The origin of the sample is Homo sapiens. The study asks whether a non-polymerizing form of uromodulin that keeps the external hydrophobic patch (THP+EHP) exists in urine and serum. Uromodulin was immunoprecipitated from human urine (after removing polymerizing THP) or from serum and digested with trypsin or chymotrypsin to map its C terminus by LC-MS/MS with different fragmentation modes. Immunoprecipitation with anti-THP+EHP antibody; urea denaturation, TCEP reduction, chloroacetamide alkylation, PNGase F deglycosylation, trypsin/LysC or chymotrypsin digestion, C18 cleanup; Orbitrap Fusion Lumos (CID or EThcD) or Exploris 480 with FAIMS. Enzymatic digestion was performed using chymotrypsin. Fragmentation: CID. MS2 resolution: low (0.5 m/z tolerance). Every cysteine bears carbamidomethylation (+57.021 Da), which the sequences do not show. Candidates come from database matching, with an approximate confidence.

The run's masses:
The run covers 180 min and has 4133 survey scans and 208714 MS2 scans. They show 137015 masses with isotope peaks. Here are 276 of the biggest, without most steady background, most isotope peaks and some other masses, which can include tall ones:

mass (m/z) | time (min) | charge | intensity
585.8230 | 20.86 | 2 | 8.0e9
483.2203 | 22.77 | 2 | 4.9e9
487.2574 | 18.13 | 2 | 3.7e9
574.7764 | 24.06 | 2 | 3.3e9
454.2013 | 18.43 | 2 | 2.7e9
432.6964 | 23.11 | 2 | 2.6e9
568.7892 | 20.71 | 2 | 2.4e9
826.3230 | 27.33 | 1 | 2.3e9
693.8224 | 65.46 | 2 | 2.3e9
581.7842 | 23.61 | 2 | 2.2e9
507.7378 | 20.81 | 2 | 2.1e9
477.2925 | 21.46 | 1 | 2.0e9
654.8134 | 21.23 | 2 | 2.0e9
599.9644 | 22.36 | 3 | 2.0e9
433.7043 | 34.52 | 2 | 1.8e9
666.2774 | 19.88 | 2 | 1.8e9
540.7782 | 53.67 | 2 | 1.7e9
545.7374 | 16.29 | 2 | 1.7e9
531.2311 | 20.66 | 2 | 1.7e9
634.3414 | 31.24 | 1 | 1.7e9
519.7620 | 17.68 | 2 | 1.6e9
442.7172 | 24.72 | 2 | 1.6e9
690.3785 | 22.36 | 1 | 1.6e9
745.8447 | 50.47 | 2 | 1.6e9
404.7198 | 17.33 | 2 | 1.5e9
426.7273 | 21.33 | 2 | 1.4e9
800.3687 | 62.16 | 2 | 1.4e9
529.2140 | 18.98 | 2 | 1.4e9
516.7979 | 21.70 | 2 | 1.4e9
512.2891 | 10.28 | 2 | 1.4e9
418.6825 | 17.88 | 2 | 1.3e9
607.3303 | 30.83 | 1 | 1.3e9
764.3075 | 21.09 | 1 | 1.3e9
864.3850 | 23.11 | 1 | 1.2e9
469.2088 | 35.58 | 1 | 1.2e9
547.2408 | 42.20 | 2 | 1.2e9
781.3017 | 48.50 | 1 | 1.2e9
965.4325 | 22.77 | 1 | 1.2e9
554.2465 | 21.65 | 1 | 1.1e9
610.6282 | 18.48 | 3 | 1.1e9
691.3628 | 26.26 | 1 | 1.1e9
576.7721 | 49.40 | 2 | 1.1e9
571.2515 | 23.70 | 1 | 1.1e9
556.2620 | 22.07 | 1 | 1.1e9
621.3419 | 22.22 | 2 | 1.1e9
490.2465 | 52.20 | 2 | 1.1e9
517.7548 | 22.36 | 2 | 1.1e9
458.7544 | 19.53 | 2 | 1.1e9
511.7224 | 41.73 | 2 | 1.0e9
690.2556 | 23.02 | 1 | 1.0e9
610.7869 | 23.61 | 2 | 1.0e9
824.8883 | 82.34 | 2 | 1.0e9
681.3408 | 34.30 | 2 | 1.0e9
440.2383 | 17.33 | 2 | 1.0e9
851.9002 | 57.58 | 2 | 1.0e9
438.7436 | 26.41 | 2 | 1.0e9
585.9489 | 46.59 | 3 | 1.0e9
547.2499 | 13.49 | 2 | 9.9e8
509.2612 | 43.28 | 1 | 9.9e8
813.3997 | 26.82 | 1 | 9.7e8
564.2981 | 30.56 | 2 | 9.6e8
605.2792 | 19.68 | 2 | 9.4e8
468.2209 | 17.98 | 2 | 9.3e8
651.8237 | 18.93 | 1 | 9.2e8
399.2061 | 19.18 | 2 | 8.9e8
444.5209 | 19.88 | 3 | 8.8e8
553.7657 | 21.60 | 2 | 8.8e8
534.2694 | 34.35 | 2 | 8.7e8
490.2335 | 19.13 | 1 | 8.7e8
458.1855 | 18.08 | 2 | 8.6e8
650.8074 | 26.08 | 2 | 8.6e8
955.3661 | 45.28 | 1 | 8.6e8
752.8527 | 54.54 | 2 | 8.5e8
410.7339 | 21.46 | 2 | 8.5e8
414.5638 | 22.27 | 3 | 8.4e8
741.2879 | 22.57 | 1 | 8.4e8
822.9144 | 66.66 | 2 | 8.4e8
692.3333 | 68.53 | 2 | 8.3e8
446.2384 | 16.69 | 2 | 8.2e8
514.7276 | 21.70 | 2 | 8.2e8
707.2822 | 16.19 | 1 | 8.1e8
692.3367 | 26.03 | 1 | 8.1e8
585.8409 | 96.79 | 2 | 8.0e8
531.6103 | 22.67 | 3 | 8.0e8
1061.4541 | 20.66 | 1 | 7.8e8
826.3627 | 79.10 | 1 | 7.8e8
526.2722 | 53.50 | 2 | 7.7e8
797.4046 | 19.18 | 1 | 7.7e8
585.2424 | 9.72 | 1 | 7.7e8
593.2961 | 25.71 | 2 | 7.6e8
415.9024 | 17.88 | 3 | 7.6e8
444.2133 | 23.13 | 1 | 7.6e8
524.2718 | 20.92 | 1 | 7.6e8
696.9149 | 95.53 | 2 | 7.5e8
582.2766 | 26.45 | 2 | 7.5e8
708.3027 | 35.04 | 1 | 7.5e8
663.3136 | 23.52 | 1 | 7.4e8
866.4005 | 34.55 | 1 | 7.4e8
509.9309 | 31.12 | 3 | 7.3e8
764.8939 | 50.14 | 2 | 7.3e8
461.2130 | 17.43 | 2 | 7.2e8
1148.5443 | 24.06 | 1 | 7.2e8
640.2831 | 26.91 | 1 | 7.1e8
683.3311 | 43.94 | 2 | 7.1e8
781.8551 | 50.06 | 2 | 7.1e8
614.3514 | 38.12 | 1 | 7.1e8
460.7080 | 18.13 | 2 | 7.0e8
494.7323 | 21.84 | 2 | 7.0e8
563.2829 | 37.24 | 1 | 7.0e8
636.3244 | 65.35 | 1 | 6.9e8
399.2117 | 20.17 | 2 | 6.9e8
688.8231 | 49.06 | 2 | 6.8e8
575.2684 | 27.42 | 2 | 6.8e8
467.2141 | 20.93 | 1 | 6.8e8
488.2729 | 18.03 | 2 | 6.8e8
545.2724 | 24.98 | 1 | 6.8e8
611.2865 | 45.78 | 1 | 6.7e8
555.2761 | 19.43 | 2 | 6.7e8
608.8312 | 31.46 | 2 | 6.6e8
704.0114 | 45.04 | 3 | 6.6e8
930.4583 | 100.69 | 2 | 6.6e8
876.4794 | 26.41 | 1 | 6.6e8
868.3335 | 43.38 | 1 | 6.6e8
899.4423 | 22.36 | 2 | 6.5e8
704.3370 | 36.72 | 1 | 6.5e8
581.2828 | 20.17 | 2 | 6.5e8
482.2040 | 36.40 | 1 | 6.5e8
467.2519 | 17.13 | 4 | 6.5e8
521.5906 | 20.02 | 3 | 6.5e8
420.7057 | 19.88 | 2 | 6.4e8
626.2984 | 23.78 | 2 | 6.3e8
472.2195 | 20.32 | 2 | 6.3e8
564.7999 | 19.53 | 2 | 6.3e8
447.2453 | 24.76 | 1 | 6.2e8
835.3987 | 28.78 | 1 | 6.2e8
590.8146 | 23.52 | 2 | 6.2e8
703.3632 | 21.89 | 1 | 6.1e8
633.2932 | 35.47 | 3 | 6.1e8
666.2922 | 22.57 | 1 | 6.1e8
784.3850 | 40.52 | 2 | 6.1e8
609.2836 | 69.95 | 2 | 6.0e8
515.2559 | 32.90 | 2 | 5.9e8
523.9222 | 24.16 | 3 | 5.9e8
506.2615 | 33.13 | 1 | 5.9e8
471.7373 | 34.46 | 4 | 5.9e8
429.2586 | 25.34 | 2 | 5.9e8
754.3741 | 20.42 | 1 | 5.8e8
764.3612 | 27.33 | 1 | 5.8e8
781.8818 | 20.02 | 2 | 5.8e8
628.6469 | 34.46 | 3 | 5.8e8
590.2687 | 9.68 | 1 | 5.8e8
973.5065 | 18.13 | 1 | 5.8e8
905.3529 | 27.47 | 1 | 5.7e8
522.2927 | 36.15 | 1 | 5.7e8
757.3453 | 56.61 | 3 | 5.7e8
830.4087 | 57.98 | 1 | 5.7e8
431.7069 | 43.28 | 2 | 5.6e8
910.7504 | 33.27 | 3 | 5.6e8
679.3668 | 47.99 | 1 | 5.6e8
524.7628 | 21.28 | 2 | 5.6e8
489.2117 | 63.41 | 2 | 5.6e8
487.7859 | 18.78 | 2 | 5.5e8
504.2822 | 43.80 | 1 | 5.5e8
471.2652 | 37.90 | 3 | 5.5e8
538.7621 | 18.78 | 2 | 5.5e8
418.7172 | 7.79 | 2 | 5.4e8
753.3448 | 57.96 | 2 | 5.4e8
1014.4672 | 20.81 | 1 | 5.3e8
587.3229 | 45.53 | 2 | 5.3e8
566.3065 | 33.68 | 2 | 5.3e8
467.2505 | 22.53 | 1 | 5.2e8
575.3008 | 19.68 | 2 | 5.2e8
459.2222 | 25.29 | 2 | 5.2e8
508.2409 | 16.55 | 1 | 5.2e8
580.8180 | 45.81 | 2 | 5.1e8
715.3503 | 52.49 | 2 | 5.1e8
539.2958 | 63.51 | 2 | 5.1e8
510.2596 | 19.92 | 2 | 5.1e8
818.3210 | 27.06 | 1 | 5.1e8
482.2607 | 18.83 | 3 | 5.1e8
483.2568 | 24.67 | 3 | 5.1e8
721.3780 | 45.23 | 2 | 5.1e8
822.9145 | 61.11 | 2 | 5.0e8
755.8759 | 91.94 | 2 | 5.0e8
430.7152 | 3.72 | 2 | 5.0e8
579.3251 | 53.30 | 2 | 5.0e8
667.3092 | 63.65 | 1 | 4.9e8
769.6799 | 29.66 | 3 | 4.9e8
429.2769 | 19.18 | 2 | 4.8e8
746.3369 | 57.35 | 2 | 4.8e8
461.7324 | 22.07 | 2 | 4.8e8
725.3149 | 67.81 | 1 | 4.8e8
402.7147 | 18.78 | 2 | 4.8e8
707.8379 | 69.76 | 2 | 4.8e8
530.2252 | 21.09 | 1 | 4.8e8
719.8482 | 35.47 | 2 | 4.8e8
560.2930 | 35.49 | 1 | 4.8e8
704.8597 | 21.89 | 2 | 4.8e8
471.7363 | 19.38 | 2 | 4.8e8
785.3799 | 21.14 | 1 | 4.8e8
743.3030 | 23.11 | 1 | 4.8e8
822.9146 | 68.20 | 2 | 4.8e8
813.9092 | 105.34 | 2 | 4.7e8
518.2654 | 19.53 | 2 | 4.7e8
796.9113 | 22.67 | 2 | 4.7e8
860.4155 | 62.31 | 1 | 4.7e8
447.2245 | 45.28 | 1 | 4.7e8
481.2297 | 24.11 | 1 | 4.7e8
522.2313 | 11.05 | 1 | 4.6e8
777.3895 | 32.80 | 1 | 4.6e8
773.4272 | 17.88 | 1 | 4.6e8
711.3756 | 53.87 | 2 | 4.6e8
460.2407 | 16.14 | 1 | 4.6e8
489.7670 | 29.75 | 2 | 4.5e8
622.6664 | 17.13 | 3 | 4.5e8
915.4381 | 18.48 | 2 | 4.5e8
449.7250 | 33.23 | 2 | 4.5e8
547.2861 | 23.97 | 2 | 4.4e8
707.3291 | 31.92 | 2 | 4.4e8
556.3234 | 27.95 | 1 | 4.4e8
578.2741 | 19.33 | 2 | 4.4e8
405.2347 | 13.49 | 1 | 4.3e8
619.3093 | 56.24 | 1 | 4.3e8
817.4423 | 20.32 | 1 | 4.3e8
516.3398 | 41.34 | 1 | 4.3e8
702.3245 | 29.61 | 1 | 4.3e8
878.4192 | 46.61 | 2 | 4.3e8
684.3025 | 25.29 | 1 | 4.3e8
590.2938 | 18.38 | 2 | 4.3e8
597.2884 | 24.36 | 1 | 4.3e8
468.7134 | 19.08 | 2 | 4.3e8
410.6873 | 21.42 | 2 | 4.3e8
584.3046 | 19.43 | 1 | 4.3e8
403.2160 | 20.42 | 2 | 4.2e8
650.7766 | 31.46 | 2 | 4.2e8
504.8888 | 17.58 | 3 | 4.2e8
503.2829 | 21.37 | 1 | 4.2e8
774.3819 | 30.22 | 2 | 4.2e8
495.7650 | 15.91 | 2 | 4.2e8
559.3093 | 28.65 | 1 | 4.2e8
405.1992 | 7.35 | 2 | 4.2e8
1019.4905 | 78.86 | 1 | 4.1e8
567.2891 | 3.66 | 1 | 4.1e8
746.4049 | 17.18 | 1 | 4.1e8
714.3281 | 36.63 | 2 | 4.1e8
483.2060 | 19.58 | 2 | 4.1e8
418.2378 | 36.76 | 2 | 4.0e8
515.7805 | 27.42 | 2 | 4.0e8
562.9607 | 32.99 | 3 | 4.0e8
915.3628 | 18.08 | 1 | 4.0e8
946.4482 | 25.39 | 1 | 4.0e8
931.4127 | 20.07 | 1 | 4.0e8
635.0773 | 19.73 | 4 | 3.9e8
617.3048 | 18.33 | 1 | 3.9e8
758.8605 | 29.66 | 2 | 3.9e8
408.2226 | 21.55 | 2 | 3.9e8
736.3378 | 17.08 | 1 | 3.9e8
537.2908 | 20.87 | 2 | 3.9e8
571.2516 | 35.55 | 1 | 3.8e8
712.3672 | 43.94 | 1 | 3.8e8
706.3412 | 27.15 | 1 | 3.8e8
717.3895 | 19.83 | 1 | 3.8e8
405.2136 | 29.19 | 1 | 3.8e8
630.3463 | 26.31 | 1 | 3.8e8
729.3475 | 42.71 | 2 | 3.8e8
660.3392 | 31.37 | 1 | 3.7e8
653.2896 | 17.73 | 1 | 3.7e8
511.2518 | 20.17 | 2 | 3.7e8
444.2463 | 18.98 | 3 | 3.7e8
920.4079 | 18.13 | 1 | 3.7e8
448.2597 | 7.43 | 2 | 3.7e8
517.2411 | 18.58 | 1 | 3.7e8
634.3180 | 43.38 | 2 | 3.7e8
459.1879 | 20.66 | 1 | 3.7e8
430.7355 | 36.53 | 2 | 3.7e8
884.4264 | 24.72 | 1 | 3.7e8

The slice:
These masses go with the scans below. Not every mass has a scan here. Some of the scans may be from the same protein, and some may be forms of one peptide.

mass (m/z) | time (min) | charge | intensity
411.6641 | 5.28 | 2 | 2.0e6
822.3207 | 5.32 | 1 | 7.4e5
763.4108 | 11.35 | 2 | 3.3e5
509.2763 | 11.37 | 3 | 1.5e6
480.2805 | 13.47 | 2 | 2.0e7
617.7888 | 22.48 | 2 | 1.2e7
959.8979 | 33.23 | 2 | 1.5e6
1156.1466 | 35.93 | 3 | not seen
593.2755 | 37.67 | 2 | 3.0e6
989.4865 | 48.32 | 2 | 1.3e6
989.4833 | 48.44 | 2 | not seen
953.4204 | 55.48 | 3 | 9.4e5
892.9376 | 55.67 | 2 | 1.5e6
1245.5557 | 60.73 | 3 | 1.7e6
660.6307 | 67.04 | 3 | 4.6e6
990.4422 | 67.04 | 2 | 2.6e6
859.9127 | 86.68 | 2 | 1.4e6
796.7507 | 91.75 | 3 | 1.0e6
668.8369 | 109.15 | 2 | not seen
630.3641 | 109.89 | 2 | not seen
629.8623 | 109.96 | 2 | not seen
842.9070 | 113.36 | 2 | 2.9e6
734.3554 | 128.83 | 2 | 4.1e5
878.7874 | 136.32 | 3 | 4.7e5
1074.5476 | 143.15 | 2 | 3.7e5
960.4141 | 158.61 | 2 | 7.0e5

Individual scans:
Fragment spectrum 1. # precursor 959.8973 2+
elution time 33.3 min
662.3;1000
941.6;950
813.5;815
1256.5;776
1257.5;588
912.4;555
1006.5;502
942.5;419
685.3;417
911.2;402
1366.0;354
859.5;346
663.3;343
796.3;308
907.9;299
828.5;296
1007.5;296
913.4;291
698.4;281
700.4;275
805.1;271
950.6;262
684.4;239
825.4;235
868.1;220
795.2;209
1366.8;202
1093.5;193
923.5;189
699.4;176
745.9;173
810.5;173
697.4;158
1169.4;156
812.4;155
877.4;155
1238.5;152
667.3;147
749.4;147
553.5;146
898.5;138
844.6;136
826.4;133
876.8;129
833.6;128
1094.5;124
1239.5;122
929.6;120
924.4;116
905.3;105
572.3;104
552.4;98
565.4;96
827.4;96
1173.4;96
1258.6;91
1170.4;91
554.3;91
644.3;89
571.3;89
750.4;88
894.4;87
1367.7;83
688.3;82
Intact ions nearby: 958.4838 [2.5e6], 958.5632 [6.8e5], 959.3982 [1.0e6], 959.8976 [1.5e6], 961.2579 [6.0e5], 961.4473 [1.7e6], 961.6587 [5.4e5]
Fragment annotation:
y_6: 565.4
y_7-H2O: 644.3
y_7: 662.3
y_7 isotope: 663.3
b_7: 697.4
y_8: 749.4
y_8 isotope: 750.4
b_8: 825.4
b_8 isotope: 826.4
b_9-H2O: 894.4
b_9: 912.4
b_9 isotope: 913.4
p-H2O++: 950.6
y_10: 1006.5
y_10 isotope: 1007.5
y_11: 1093.5
y_11 isotope: 1094.5
b_11: 1169.4
b_11 isotope: 1170.4
b_12-H2O: 1238.5
b_12: 1256.5
b_12 isotope: 1257.5
Best hit: HPCGSASQSPCSPPGTGSF via the M+1 peak
Match probability: 0.99
Protein: Corneodesmosin (CDSN, Q15517), a common contaminant

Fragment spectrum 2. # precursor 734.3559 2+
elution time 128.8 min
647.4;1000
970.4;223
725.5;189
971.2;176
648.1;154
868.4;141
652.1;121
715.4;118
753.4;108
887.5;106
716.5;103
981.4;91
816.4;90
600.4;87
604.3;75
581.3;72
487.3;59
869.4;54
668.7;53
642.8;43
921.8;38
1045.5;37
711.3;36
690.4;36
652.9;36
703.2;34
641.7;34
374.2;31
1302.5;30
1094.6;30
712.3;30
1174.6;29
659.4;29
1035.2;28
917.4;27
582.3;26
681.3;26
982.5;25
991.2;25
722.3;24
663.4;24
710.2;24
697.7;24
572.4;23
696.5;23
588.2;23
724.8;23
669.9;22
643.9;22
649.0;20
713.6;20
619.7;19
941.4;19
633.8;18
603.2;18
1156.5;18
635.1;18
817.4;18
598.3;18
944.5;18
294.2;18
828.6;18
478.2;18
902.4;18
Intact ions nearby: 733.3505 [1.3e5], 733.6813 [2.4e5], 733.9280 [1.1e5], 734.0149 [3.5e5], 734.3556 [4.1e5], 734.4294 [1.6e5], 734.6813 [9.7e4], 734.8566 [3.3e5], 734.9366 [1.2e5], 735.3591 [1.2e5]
Fragment annotation:
y_2: 294.2
b_3: 374.2
b_4: 487.3
a_5: 572.4
y_5: 581.3
b_5: 600.4
b_6: 715.4
p-H2O++: 725.5
y_7: 753.4
b_7: 816.4
b_7 isotope: 817.4
y_8: 868.4
b_8: 887.5
b_9: 944.5
y_9: 981.4
y_9 isotope: 982.5
b_10: 1045.5
y_10: 1094.6
b_11: 1174.6
b_12: 1302.5
Best hit: MLEILDTAGTEQF
Match probability: 0.99
Protein: Ras-related protein Rap-1A (RAP1A, P62834) (or a close relative)

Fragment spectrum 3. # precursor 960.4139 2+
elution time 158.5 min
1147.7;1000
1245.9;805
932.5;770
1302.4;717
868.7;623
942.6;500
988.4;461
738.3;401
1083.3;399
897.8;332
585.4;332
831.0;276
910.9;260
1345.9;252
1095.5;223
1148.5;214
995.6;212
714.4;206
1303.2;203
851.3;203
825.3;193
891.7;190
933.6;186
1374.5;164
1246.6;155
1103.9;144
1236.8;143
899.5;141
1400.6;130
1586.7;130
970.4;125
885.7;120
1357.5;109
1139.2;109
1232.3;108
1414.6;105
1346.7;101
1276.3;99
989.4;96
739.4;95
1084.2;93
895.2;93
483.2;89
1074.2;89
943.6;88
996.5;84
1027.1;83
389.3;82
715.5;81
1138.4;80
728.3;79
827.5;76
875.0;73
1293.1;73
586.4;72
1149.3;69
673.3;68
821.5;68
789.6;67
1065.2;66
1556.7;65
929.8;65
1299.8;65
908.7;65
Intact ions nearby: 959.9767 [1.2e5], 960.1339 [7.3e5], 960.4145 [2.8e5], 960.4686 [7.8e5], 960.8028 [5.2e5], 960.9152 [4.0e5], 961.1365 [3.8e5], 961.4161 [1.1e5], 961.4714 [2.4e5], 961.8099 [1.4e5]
Fragment annotation:
b_7: 825.3
y_8: 932.5
y_8 isotope: 933.6
b_8-H2O: 970.4
b_8: 988.4
b_8 isotope: 989.4
y_9: 1095.5
y_11: 1299.8
b_12: 1400.6
y_12: 1414.6
b_14: 1586.7
Best hit: TCMIN[Deamidated]GFYPSDISVEW
Match probability: 0.85
Runners-up: anything else - 0.15

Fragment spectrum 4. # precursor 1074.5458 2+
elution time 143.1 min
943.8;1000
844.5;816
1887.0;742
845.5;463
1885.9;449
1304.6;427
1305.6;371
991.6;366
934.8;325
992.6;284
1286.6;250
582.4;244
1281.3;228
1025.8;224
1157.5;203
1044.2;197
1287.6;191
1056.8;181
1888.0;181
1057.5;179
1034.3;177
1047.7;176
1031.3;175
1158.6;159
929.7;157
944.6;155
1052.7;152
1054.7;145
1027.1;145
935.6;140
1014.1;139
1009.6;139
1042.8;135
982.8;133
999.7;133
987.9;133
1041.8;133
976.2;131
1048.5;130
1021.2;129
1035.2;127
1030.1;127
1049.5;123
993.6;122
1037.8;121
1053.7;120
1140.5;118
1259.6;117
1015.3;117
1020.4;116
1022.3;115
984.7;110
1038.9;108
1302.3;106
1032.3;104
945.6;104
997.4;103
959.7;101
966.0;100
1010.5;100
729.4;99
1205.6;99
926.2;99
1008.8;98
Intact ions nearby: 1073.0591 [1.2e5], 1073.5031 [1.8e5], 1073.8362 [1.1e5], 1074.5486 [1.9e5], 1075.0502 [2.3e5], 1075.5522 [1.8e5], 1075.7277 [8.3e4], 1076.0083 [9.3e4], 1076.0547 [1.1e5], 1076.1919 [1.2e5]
Fragment annotation:
y_7-H2O: 729.4
y_8: 844.5
y_8 isotope: 845.5
b_17++: 943.8
y_9: 991.6
y_9 isotope: 992.6
b_10-NH3: 1140.5
b_10: 1157.5
b_10 isotope: 1158.6
y_11: 1205.6
b_11-H2O: 1286.6
b_11: 1304.6
b_11 isotope: 1305.6
b_17: 1885.9
Best hit: VQDQLDDETLFPSKIGVPF
Match probability: 0.90
Protein: MOB kinase activator 1A (MOB1A, Q9H8S9) (or a close relative)

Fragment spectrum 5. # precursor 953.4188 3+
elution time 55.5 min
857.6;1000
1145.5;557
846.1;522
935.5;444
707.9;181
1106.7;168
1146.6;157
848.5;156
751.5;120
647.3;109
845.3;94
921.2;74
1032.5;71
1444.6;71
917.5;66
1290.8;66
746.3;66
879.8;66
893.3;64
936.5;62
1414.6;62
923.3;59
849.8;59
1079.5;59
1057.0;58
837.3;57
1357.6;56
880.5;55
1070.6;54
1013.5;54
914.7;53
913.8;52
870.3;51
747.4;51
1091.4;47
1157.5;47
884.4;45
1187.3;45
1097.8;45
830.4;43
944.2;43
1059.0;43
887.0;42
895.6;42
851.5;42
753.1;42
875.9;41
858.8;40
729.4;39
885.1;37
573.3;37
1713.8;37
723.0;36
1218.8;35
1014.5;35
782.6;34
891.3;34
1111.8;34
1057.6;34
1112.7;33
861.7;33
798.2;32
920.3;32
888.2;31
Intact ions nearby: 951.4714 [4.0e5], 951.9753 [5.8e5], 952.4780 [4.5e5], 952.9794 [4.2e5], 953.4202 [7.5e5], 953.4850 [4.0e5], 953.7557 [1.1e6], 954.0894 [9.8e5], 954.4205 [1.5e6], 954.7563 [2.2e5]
Fragment annotation:
b_10++: 573.3
y_6: 647.3
y_14++: 707.9
b_13++: 723.0
y_7: 746.3
y_15++: 751.5
b_7: 830.4
y_17-H2O++: 848.5
b_15++: 851.5
y_17++: 857.6
b_8: 917.5
y_10: 1013.5
b_9: 1032.5
b_20++: 1057.0
y_11: 1070.6
b_21++: 1106.7
b_10: 1145.5
b_10 isotope: 1146.6
y_12: 1157.5
y_23++: 1187.3
b_23++: 1218.8
b_25++: 1290.8
b_12: 1357.6
y_14: 1414.6
b_13: 1444.6
y_17: 1713.8
Best hit: SNQRPCSSDIPDSPCSGGPIVSHSGPY
Match probability: 0.99
Protein: Corneodesmosin (CDSN, Q15517), a common contaminant

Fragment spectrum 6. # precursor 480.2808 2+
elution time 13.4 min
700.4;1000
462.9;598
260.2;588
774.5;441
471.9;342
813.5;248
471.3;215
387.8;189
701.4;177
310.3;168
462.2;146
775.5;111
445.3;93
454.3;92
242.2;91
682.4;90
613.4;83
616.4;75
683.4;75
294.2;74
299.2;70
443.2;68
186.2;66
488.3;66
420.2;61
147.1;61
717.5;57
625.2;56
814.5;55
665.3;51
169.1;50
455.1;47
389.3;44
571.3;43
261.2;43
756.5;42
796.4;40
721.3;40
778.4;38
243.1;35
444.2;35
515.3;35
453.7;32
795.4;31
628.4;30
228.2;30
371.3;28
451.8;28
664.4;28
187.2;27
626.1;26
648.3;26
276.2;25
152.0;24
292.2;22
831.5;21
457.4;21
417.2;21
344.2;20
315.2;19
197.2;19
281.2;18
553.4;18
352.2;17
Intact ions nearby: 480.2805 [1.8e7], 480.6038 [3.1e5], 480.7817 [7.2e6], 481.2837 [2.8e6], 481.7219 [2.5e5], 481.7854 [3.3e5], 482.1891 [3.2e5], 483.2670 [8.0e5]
Fragment annotation:
y_1: 147.1
b_2-NH3: 169.1
b_2: 186.2
y_2-H2O: 242.2
y_2: 260.2
b_4: 344.2
y_3-H2O: 371.3
y_7++: 387.8
y_3: 389.3
y_8++: 451.8
b_5-H2O: 454.3
y_4: 488.3
b_6-H2O: 553.4
b_6: 571.3
y_5: 616.4
b_7-H2O: 682.4
b_7: 700.4
b_7 isotope: 701.4
y_6: 717.5
y_7-H2O: 756.5
y_7: 774.5
y_7 isotope: 775.5
b_8-H2O: 795.4
b_8-NH3: 796.4
b_8: 813.5
b_8 isotope: 814.5
Best hit: GQGTKVEIK
Match probability: 0.99
Protein: Immunoglobulin kappa joining 1 (IGKJ1, A0A0A0MT89)

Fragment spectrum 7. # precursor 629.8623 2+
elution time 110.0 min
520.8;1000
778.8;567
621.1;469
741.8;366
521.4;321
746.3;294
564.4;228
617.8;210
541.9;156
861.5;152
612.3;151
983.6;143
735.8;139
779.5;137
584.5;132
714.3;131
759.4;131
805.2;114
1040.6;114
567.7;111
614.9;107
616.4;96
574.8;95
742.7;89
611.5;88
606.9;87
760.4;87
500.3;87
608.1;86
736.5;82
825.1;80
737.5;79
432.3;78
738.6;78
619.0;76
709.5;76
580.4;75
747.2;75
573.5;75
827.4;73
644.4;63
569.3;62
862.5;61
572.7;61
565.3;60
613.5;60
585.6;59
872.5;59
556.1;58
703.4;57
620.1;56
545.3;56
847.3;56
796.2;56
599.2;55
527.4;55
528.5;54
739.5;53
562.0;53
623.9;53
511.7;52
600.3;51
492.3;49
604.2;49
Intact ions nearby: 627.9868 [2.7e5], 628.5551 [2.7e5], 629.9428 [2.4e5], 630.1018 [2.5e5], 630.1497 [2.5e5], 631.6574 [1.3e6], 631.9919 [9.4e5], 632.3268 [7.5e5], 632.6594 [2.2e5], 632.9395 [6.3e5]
Fragment annotation:
y_4: 432.3
b_5: 500.3
y_10++ or b_10++: 520.8
y_5: 545.3
b_11++: 564.4
p-H2O++: 621.1
y_6: 644.4
b_7: 714.3
y_7: 759.4
b_8: 827.4
y_8: 872.5
b_9: 983.6
y_10 or b_10: 1040.6
Best hit: FAPALDVIRGSL
Match probability: 0.99
Protein: Endothelial cell-selective adhesion molecule (ESAM, Q96AP7)

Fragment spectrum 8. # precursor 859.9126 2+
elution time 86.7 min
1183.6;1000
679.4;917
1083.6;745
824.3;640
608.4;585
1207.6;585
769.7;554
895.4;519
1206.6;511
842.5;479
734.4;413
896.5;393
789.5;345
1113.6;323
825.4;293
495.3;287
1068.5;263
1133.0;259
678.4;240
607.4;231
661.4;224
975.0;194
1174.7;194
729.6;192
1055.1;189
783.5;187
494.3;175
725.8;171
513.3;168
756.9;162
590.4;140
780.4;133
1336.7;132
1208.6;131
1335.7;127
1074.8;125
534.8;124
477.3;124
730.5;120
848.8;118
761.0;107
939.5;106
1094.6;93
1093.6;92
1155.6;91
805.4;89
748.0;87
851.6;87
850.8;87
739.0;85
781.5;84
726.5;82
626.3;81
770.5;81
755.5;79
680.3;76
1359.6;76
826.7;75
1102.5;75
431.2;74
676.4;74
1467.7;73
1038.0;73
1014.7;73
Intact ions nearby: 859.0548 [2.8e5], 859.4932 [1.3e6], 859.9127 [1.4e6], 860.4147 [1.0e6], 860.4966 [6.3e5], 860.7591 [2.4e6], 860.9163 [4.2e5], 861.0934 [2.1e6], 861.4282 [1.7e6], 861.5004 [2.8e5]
Fragment annotation:
y_4: 513.3
y_5: 626.3
b_13++: 769.7
b_6: 780.4
b_6 isotope: 781.5
y_7: 824.3
y_7 isotope: 825.4
p-H2O++: 850.8
b_7: 895.4
y_8: 939.5
b_9: 1093.6
y_9: 1102.5
b_10: 1206.6
b_11: 1335.7
b_11 isotope: 1336.7
y_11: 1359.6
Best hit: IFVEKYDPTIEDSY
Match probability: 0.99
Protein: Ras-related protein Rap-1A (RAP1A, P62834) (or a close relative)

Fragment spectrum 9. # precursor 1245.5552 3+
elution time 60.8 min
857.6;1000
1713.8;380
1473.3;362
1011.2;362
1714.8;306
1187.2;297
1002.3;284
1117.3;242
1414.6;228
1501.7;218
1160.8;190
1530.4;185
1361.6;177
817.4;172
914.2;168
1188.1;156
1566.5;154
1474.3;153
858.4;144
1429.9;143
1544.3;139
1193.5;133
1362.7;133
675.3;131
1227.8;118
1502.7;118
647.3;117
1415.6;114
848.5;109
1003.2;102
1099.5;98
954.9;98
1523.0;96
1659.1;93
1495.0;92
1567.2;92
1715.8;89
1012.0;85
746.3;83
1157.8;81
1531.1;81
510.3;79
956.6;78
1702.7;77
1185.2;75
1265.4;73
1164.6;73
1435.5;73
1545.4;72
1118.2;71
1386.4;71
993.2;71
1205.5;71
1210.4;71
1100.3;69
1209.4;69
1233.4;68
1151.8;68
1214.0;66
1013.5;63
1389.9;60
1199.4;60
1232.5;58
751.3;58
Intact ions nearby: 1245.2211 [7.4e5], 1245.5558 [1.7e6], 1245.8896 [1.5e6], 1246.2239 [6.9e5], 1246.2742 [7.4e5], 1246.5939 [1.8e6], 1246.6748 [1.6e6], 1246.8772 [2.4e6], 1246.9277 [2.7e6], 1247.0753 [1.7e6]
Fragment annotation:
y_6: 647.3
y_7: 746.3
y_15++: 751.3
y_17++: 857.6
y_18++: 914.2
b_19++: 954.9
y_9: 956.6
b_20-H2O++ or b_20-NH3++: 1002.3
b_20++: 1011.2
y_10: 1013.5
b_22++: 1117.3
y_12: 1157.8
b_23++: 1160.8
y_23++: 1187.2
y_35+++: 1193.5
b_13: 1205.5
b_24++: 1209.4
y_24++: 1265.4
b_14: 1361.6
b_14 isotope: 1362.7
y_26++: 1386.4
b_28++: 1389.9
y_14: 1414.6
y_14 isotope: 1415.6
y_27++: 1429.9
y_28++: 1473.3
b_30++: 1495.0
y_15: 1501.7
y_15 isotope: 1502.7
y_29++: 1523.0
b_31++: 1544.3
y_30++: 1566.5
y_32++: 1659.1
y_33++: 1702.7
y_17: 1713.8
y_17 isotope: 1714.8
Best hit: GVSSSGQSVSSNQRPCSSDIPDSPCSGGPIVSHSGPY via the M+1 peak
Match probability: 0.80
Runners-up: GVSSSGQSVSSN[Deamidated]QRPCSSDIPDSPCSGGPIVSHSGPY - 0.10
Deamidation and a 13C precursor both add about 1 Da.
Protein: Corneodesmosin (CDSN, Q15517), a common contaminant

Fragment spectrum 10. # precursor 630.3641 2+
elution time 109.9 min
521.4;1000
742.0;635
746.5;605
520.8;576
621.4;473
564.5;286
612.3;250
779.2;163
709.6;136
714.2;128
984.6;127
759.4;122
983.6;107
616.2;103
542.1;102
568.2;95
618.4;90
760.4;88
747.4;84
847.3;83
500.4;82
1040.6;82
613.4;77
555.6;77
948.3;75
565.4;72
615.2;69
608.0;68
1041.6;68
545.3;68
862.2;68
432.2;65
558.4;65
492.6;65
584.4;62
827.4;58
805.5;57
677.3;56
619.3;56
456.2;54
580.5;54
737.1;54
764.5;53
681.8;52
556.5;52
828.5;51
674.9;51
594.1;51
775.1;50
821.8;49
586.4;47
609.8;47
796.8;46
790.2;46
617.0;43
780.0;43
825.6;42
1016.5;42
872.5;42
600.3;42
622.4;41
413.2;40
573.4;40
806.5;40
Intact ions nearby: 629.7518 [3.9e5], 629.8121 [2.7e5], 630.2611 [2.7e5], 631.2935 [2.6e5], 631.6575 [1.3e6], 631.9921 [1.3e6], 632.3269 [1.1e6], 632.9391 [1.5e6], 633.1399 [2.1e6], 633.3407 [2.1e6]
Fragment annotation:
y_4: 432.2
b_5: 500.4
y_10++ or b_10++: 520.8
y_5: 545.3
b_11++: 564.5
b_6: 615.2
y_7: 759.4
b_8: 827.4
y_8: 872.5
b_9: 983.6
y_10 or b_10: 1040.6
Best hit: FAPALDVIRGSL via the M+1 peak
Match probability: 0.99
Protein: Endothelial cell-selective adhesion molecule (ESAM, Q96AP7)

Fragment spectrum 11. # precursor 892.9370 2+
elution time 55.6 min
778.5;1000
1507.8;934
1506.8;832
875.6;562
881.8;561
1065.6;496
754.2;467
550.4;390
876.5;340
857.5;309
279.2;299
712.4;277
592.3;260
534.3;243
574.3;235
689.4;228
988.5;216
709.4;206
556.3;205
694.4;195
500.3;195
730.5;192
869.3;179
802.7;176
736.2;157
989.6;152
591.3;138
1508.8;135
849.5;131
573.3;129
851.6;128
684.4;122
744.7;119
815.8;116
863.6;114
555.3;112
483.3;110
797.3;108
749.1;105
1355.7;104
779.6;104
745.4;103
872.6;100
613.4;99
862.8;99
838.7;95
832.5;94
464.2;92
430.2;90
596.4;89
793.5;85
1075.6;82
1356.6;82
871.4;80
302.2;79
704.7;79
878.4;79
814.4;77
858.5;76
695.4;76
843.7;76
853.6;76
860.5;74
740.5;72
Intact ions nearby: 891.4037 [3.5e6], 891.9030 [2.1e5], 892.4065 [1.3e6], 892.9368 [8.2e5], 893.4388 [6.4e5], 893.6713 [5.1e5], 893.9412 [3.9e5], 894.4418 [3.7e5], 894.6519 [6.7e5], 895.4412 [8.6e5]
Fragment annotation:
y_2: 279.2
b_4: 430.2
b_6-H2O: 596.4
b_7-NH3: 684.4
b_16++: 754.2
y_8: 797.3
b_17++: 802.7
y_17++: 849.5
b_9-H2O: 857.5
b_9: 875.6
b_9 isotope: 876.5
b_10: 988.5
b_10 isotope: 989.6
b_11: 1075.6
y_14: 1355.7
y_14 isotope: 1356.6
b_16: 1506.8
b_16 isotope: 1507.8
Best hit: SSRVPSSSSISSSSGLPY
Match probability: 0.90
Protein: Corneodesmosin (CDSN, Q15517), a common contaminant

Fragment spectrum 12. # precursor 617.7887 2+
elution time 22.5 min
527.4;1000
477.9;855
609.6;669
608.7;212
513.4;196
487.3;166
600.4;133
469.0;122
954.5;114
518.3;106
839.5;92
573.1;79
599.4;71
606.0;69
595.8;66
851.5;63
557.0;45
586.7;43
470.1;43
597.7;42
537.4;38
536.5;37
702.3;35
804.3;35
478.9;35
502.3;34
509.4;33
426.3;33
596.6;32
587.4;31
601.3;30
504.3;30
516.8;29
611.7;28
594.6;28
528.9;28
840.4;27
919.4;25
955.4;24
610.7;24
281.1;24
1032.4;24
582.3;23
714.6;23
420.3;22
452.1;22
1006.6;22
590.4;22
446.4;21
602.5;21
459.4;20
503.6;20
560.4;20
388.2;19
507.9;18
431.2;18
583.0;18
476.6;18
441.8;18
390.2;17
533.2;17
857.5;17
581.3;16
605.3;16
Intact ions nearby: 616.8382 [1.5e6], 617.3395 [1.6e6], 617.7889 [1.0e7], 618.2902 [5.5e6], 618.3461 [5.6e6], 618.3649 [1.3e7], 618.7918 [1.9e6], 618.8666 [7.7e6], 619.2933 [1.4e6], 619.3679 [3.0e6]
Fragment annotation:
y_2: 281.1
b_8-H2O++: 469.0
b_8++: 477.9
b_9-H2O++: 518.3
b_9++: 527.4
y_4: 533.2
b_5: 587.4
p-H2O++: 608.7
p-NH3++: 609.6
b_6: 702.3
y_6: 804.3
b_7: 839.5
b_7 isotope: 840.4
y_7: 919.4
b_8: 954.5
b_8 isotope: 955.4
y_8: 1032.4
Best hit: TTLDRDHDVY
Match probability: 0.99
Protein: Angiopoietin-related protein 2 (ANGPTL2, Q9UKU9)

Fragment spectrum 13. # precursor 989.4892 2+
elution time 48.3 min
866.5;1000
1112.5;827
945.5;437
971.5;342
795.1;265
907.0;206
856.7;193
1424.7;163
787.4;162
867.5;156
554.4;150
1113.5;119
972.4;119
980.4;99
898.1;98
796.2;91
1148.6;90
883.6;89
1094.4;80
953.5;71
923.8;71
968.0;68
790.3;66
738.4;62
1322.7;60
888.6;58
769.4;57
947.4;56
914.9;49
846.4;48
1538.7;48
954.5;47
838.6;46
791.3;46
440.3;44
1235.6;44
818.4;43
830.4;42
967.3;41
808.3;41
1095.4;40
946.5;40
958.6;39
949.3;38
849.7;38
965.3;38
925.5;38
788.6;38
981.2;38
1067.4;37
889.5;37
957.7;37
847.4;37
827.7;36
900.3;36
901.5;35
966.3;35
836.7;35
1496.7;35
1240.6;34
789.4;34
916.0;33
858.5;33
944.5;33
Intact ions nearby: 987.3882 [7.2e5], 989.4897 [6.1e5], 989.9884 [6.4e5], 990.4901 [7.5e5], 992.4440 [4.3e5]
Fragment annotation:
b_4: 440.3
b_5: 554.4
b_7: 738.4
y_8: 830.4
a_8: 838.6
b_17++: 856.7
b_8: 866.5
b_8 isotope: 867.5
b_18-H2O++: 898.1
b_18++: 907.0
b_9-H2O: 945.5
p-H2O++: 980.4
y_11-H2O: 1094.4
y_11: 1112.5
y_11 isotope: 1113.5
b_11: 1148.6
b_12: 1235.6
y_12: 1240.6
b_13: 1322.7
y_14: 1424.7
b_15: 1496.7
y_15: 1538.7
Best hit: RGILNPSQPGQSSSSSQTF
Match probability: 0.99
Protein: Corneodesmosin (CDSN, Q15517), a common contaminant

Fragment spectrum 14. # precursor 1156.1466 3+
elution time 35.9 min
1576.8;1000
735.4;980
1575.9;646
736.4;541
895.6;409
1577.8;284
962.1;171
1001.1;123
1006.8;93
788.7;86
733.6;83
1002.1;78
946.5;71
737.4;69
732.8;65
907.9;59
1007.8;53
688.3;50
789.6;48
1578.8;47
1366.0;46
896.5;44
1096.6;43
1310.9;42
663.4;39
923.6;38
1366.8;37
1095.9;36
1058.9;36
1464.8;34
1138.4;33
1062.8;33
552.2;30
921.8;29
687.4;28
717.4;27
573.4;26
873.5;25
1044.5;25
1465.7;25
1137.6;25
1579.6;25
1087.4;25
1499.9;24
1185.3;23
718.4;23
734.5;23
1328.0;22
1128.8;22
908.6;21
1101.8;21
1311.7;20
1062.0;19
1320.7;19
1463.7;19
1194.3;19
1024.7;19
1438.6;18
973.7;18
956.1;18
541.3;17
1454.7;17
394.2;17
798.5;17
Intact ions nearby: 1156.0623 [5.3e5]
Fragment annotation: no assignments
Best hit: no confident match

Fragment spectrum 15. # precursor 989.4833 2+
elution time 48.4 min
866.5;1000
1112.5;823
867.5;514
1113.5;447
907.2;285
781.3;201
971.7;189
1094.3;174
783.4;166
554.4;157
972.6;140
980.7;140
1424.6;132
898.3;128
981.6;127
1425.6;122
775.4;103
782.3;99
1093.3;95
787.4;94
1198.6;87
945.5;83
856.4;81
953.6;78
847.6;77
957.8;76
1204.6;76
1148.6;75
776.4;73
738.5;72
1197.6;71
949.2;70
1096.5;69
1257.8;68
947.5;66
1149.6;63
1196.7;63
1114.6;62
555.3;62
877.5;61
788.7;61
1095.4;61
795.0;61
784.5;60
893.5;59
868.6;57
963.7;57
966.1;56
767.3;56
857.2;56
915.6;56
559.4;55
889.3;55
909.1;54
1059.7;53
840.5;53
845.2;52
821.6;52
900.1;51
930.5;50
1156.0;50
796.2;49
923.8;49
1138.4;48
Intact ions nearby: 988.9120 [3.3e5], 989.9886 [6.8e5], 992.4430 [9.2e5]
Same precursor as scan 13 and at about the same time. The peaks in common include that scan's b_5, b_7, b_8, b_11, b_17++, b_18++, y_11 and y_14.
Fragment annotation:
b_5: 554.4
b_5 isotope: 555.3
b_7: 738.5
b_17++: 856.4
b_8: 866.5
b_8 isotope: 867.5
b_18++: 907.2
b_9-H2O: 945.5
b_9: 963.7
p-H2O++: 980.7
y_11: 1112.5
y_11 isotope: 1113.5
b_11: 1148.6
b_11 isotope: 1149.6
y_14: 1424.6
y_14 isotope: 1425.6
Best hit: RGILNPSQPGQSSSSSQTF
Match probability: 0.90
Protein: Corneodesmosin (CDSN, Q15517), a common contaminant

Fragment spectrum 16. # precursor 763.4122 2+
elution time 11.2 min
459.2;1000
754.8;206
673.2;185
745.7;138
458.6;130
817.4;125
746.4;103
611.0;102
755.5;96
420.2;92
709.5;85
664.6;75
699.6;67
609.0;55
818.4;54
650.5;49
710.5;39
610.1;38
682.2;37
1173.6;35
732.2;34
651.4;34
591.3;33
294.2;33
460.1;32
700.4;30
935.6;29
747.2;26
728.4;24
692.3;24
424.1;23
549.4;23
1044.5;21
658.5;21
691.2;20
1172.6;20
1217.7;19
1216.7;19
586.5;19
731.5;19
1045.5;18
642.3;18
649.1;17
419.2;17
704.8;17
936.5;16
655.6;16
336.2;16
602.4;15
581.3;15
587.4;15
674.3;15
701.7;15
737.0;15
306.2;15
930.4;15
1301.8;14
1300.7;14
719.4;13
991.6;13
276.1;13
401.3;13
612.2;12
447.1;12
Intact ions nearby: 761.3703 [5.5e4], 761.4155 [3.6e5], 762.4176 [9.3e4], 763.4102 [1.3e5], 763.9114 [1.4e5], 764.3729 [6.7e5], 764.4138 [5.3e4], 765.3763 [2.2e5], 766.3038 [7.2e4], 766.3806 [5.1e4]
Fragment annotation:
b_8-H2O++: 459.2
y_5: 591.3
b_11++: 609.0
b_12++: 673.2
y_12++: 699.6
b_6: 709.5
b_6 isotope: 710.5
p-H2O++: 754.8
y_7: 817.4
y_7 isotope: 818.4
b_8: 935.6
b_8 isotope: 936.5
y_9: 1044.5
Best hit: KPKKNIPEGSHQY
Match probability: 0.99
Protein: MOB kinase activator 1A (MOB1A, Q9H8S9) (or a close relative)

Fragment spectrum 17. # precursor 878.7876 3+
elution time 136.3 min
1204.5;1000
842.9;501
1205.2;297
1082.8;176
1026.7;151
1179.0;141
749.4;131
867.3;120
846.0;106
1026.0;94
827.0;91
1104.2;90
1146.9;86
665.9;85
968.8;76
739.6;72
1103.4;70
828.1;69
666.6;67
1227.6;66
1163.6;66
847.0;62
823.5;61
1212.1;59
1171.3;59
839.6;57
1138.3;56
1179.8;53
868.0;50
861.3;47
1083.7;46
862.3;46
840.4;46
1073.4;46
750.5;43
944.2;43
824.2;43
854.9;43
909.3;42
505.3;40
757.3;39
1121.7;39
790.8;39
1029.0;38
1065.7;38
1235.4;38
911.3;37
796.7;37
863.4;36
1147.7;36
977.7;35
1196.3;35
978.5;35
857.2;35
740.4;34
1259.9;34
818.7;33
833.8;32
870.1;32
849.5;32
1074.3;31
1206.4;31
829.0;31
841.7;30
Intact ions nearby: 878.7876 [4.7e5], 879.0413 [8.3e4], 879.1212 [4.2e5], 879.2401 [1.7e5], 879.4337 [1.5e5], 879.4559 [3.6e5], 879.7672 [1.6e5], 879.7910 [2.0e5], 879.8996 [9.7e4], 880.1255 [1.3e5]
Fragment annotation:
y_4: 505.3
y_12++: 665.9
y_13++: 739.6
y_6: 749.4
y_6 isotope: 750.5
y_22+++: 846.0
y_18++: 1026.0
y_19++: 1082.8
y_20++ or y_10: 1146.9
y_21++: 1204.5
Best hit: VQDQLDDETLFPSKIGVPFPKNF
Match probability: 0.99
Protein: MOB kinase activator 1A (MOB1A, Q9H8S9) (or a close relative)

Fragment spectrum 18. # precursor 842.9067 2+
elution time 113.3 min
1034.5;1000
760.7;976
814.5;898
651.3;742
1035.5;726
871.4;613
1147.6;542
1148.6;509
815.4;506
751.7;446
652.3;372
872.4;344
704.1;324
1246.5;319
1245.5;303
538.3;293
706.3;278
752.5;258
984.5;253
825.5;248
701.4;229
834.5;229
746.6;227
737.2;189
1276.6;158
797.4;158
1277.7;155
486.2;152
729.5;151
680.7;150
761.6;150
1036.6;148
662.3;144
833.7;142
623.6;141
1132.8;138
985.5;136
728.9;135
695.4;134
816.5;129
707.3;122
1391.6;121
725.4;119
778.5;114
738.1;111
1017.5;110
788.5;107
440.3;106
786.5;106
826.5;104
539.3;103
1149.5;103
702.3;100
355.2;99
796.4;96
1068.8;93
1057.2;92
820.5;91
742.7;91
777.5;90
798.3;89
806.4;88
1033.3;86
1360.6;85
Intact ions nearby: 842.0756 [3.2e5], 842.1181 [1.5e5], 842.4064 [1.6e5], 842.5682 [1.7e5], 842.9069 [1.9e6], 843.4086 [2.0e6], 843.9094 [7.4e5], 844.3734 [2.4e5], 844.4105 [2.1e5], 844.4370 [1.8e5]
Fragment annotation:
b_4-H2O: 440.3
y_5: 538.3
y_5 isotope: 539.3
y_6: 651.3
y_6 isotope: 652.3
b_6: 701.4
b_6 isotope: 702.3
y_13++: 728.9
a_7: 786.5
b_7-H2O or y_7-H2O: 796.4
b_7-NH3: 797.4
b_7-NH3 isotope: 798.3
y_7 or b_7: 814.5
y_8: 871.4
y_8 isotope: 872.4
y_9: 984.5
y_9 isotope: 985.5
b_9-NH3: 1017.5
b_9: 1034.5
b_9 isotope: 1035.5
b_10: 1147.6
b_11: 1276.6
b_11 isotope: 1277.7
b_12: 1391.6
Best hit: N[Deamidated]LTKNEIGYIEDGAF
Match probability: 0.75
Runners-up: NLTKN[Deamidated]EIGYIEDGAF - 0.15
The fragments leave the site open.
Protein: Protein ELFN1 (ELFN1, P0C7U0)

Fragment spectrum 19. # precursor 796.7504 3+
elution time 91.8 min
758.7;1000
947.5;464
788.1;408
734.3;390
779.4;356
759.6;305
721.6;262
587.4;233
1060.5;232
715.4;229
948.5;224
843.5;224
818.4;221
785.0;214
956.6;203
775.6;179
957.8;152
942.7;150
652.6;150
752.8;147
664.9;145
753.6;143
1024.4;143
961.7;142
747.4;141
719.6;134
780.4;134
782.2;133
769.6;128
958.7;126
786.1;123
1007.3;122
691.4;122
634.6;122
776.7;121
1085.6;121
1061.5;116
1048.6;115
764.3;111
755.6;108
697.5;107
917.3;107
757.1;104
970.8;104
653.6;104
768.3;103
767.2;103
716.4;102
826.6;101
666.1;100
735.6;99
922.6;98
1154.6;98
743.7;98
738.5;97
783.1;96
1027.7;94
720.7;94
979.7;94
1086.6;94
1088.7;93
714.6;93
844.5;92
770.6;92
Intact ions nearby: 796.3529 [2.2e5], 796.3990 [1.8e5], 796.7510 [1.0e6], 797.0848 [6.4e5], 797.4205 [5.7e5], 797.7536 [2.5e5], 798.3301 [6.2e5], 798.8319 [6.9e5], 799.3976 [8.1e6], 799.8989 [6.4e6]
Fragment annotation:
y_5: 587.4
b_12++: 652.6
y_11++: 664.9
y_6-H2O: 697.5
y_6: 715.4
y_6 isotope: 716.4
y_12++: 721.6
b_19+++: 734.3
y_20+++: 758.7
b_8: 818.4
y_7: 843.5
y_7 isotope: 844.5
y_16++: 922.6
b_9: 947.5
b_9 isotope: 948.5
y_8: 956.6
b_17++: 979.7
b_10: 1060.5
b_10 isotope: 1061.5
y_9: 1085.6
Best hit: N[Deamidated]TTRASSVEINEEIQKRIEGL
Match probability: 0.95
Protein: Heparan-sulfate 6-O-sulfotransferase 2 (HS6ST2, Q96MM7)

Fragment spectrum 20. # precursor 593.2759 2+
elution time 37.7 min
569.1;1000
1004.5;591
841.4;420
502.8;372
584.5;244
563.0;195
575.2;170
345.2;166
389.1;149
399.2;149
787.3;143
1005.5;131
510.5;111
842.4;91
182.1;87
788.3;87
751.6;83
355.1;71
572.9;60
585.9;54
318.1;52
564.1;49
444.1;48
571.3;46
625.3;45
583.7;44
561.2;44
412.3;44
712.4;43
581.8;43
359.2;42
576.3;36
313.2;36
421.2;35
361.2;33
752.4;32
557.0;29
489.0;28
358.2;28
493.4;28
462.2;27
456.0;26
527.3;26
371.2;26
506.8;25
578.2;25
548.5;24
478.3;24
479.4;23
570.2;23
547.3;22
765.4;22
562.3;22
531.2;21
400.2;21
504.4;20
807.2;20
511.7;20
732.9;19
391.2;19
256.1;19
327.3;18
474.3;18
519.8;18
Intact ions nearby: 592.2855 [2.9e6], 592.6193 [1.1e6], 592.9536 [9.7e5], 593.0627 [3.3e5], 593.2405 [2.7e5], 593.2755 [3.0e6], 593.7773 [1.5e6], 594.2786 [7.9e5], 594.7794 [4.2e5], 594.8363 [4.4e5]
Fragment annotation:
y_1: 182.1
y_2: 345.2
a_3: 371.2
b_3: 399.2
b_3 isotope: 400.2
y_3: 474.3
b_4-H2O: 478.3
b_8++: 502.8
y_4: 561.2
y_4 isotope: 562.3
p-H2O++: 584.5
b_5: 625.3
b_6: 712.4
y_6: 787.3
y_6 isotope: 788.3
b_7: 841.4
b_7 isotope: 842.4
b_8: 1004.5
b_8 isotope: 1005.5
Best hit: RLEPESEYY
Match probability: 0.90
Protein: Angiopoietin-related protein 2 (ANGPTL2, Q9UKU9)

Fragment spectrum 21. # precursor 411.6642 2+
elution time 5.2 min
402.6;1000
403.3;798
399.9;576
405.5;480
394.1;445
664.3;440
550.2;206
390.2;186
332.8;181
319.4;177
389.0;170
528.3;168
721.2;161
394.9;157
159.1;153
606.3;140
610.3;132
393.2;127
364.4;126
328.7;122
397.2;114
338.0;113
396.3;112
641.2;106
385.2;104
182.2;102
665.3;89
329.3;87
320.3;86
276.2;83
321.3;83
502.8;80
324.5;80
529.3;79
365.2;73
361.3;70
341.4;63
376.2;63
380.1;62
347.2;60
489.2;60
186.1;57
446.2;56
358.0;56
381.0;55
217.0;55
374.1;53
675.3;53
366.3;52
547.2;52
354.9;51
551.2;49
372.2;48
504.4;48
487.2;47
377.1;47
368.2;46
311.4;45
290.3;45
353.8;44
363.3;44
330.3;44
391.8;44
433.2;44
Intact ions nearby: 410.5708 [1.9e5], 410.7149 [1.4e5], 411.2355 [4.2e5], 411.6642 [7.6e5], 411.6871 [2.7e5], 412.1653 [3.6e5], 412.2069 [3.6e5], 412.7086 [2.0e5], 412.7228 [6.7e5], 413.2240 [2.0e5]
Fragment annotation:
b_2: 159.1
y_1: 182.2
y_5++: 332.8
y_3-H2O: 372.2
y_3: 390.2
p-H2O++: 402.6
b_4: 433.2
b_5-NH3: 487.2
y_4: 550.2
y_4 isotope: 551.2
b_6: 641.2
y_5: 664.3
y_5 isotope: 665.3
y_6: 721.2
Best hit: TGNCAHY
Match probability: 0.99
Protein: Angiopoietin-related protein 2 (ANGPTL2, Q9UKU9)

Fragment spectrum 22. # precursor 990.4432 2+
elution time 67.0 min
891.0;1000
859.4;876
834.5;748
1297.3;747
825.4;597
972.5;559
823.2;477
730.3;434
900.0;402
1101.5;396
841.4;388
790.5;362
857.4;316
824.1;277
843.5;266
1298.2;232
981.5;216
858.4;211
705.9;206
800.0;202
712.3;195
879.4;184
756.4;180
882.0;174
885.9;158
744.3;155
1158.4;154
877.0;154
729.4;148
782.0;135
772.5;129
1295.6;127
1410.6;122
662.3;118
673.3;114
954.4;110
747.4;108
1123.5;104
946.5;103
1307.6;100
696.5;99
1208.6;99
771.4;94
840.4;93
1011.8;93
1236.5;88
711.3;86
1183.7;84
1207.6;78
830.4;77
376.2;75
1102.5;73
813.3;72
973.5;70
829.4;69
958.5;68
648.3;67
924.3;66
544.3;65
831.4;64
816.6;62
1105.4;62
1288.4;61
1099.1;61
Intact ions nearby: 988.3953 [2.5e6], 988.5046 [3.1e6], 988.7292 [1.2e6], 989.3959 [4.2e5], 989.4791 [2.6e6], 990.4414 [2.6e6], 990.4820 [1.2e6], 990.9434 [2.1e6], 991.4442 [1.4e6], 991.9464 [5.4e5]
Fragment annotation:
b_11++: 648.3
b_5: 673.3
b_12++: 705.9
b_6: 744.3
b_13++: 756.4
b_14++: 800.0
a_7: 829.4
b_7-NH3: 840.4
b_15++: 843.5
b_7: 857.4
b_7 isotope: 858.4
y_8: 879.4
b_16++: 900.0
a_8: 958.5
p-H2O++: 981.5
b_9: 1101.5
b_9 isotope: 1102.5
y_10-H2O: 1105.4
y_10: 1123.5
b_10: 1158.4
y_11: 1236.5
b_11: 1295.6
y_12: 1307.6
b_12: 1410.6
Best hit: RDCLQALEDGHDTSSIY
Match probability: 0.98
Protein: Angiopoietin-related protein 2 (ANGPTL2, Q9UKU9)

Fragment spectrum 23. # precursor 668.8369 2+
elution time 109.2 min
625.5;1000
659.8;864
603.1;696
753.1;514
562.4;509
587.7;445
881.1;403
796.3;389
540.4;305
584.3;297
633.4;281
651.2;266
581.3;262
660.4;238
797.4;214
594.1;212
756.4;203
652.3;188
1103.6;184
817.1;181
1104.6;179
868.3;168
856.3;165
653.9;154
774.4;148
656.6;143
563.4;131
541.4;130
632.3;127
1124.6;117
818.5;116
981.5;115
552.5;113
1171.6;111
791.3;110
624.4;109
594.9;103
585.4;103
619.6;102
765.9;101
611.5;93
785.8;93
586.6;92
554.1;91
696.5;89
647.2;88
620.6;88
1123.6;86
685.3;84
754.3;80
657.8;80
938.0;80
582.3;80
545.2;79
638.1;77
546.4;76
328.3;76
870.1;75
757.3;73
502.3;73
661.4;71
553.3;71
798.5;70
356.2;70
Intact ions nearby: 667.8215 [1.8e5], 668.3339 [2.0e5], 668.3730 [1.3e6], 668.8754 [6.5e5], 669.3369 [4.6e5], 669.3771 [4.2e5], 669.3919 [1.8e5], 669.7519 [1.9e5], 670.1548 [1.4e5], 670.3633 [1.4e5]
Compared with scan 2, this peptide measures about 131.04 Da lighter. The peaks in common include scan 2's y_5, y_8 and y_9. Moved by the same mass: that scan's b_4 to 356.2 (b_3 here), b_6 to 584.3 (b_5 here), b_7 to 685.3 (b_6 here), b_8 to 756.4 (b_7 here), b_12 to 1171.6 (b_11 here).
Fragment annotation:
a_3: 328.3
b_3: 356.2
y_5: 581.3
y_5 isotope: 582.3
b_5: 584.3
b_5 isotope: 585.4
y_6: 652.3
p-H2O++: 659.8
b_6: 685.3
b_7: 756.4
b_7 isotope: 757.3
y_8: 868.3
y_9: 981.5
b_11: 1171.6
Best hit: LEILDTAGTEQF
Match probability: 0.99
Protein: Ras-related protein Rap-1A (RAP1A, P62834) (or a close relative)

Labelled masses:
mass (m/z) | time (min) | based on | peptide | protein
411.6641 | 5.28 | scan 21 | TGNCAHY | ANGPTL2
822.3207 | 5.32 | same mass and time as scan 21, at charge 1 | TGNCAHY | ANGPTL2
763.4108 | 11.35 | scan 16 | KPKKNIPEGSHQY | MOB1A (or a close relative)
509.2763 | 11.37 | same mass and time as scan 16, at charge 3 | KPKKNIPEGSHQY | MOB1A (or a close relative)
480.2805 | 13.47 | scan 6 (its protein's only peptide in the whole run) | GQGTKVEIK | IGKJ1 (rests on one peptide)
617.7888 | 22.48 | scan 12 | TTLDRDHDVY | ANGPTL2
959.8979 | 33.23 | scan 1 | HPCGSASQSPCSPPGTGSF via the M+1 peak | CDSN, a contaminant
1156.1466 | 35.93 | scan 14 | not assigned | -
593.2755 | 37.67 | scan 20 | RLEPESEYY | ANGPTL2
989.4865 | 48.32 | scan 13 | RGILNPSQPGQSSSSSQTF | CDSN, a contaminant
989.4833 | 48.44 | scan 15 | RGILNPSQPGQSSSSSQTF | CDSN, a contaminant
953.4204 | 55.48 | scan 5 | SNQRPCSSDIPDSPCSGGPIVSHSGPY | CDSN, a contaminant
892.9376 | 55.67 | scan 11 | SSRVPSSSSISSSSGLPY | CDSN, a contaminant
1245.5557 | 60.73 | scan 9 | GVSSSGQSVSSNQRPCSSDIPDSPCSGGPIVSHSGPY via the M+1 peak (uncertain) | CDSN, a contaminant
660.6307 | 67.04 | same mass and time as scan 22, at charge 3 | RDCLQALEDGHDTSSIY | ANGPTL2
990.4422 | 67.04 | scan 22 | RDCLQALEDGHDTSSIY | ANGPTL2
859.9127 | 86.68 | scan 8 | IFVEKYDPTIEDSY | RAP1A (or a close relative)
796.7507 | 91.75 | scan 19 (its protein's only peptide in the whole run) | N[Deamidated]TTRASSVEINEEIQKRIEGL | HS6ST2 (rests on one peptide)
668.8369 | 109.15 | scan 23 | LEILDTAGTEQF | RAP1A (or a close relative)
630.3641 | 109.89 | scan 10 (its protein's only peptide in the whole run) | FAPALDVIRGSL via the M+1 peak | ESAM (rests on one peptide)
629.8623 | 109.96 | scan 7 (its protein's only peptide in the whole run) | FAPALDVIRGSL | ESAM (rests on one peptide)
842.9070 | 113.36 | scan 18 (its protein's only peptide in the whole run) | N[Deamidated]LTKNEIGYIEDGAF (site uncertain) | ELFN1 (rests on one peptide)
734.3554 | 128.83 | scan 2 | MLEILDTAGTEQF | RAP1A (or a close relative)
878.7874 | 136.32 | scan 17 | VQDQLDDETLFPSKIGVPFPKNF | MOB1A (or a close relative)
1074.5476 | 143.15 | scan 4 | VQDQLDDETLFPSKIGVPF | MOB1A (or a close relative)
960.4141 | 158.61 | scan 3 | TCMIN[Deamidated]GFYPSDISVEW | -

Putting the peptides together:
- Scans 1, 5, 9, 11, 13 and 15: 5 peptides of Corneodesmosin (CDSN, Q15517), a common contaminant. These scans cover residues 184-239 and 395-431 of its 529 residues.
- Scans 2, 8 and 23: 3 peptides of Ras-related protein Rap-1A (RAP1A, P62834). These scans cover residues 27-40 and 52-64 of its 184 residues. Each could also come from a close relative.
- Scans 4, 16 and 17: 3 peptides of MOB kinase activator 1A (MOB1A, Q9H8S9). These scans cover residues 14-26 and 122-144 of its 216 residues. Each could also come from a close relative.
- Scans 12, 20, 21 and 22: 4 peptides of Angiopoietin-related protein 2 (ANGPTL2, Q9UKU9). These scans cover residues 276-292, 385-393 and 417-433 of its 493 residues.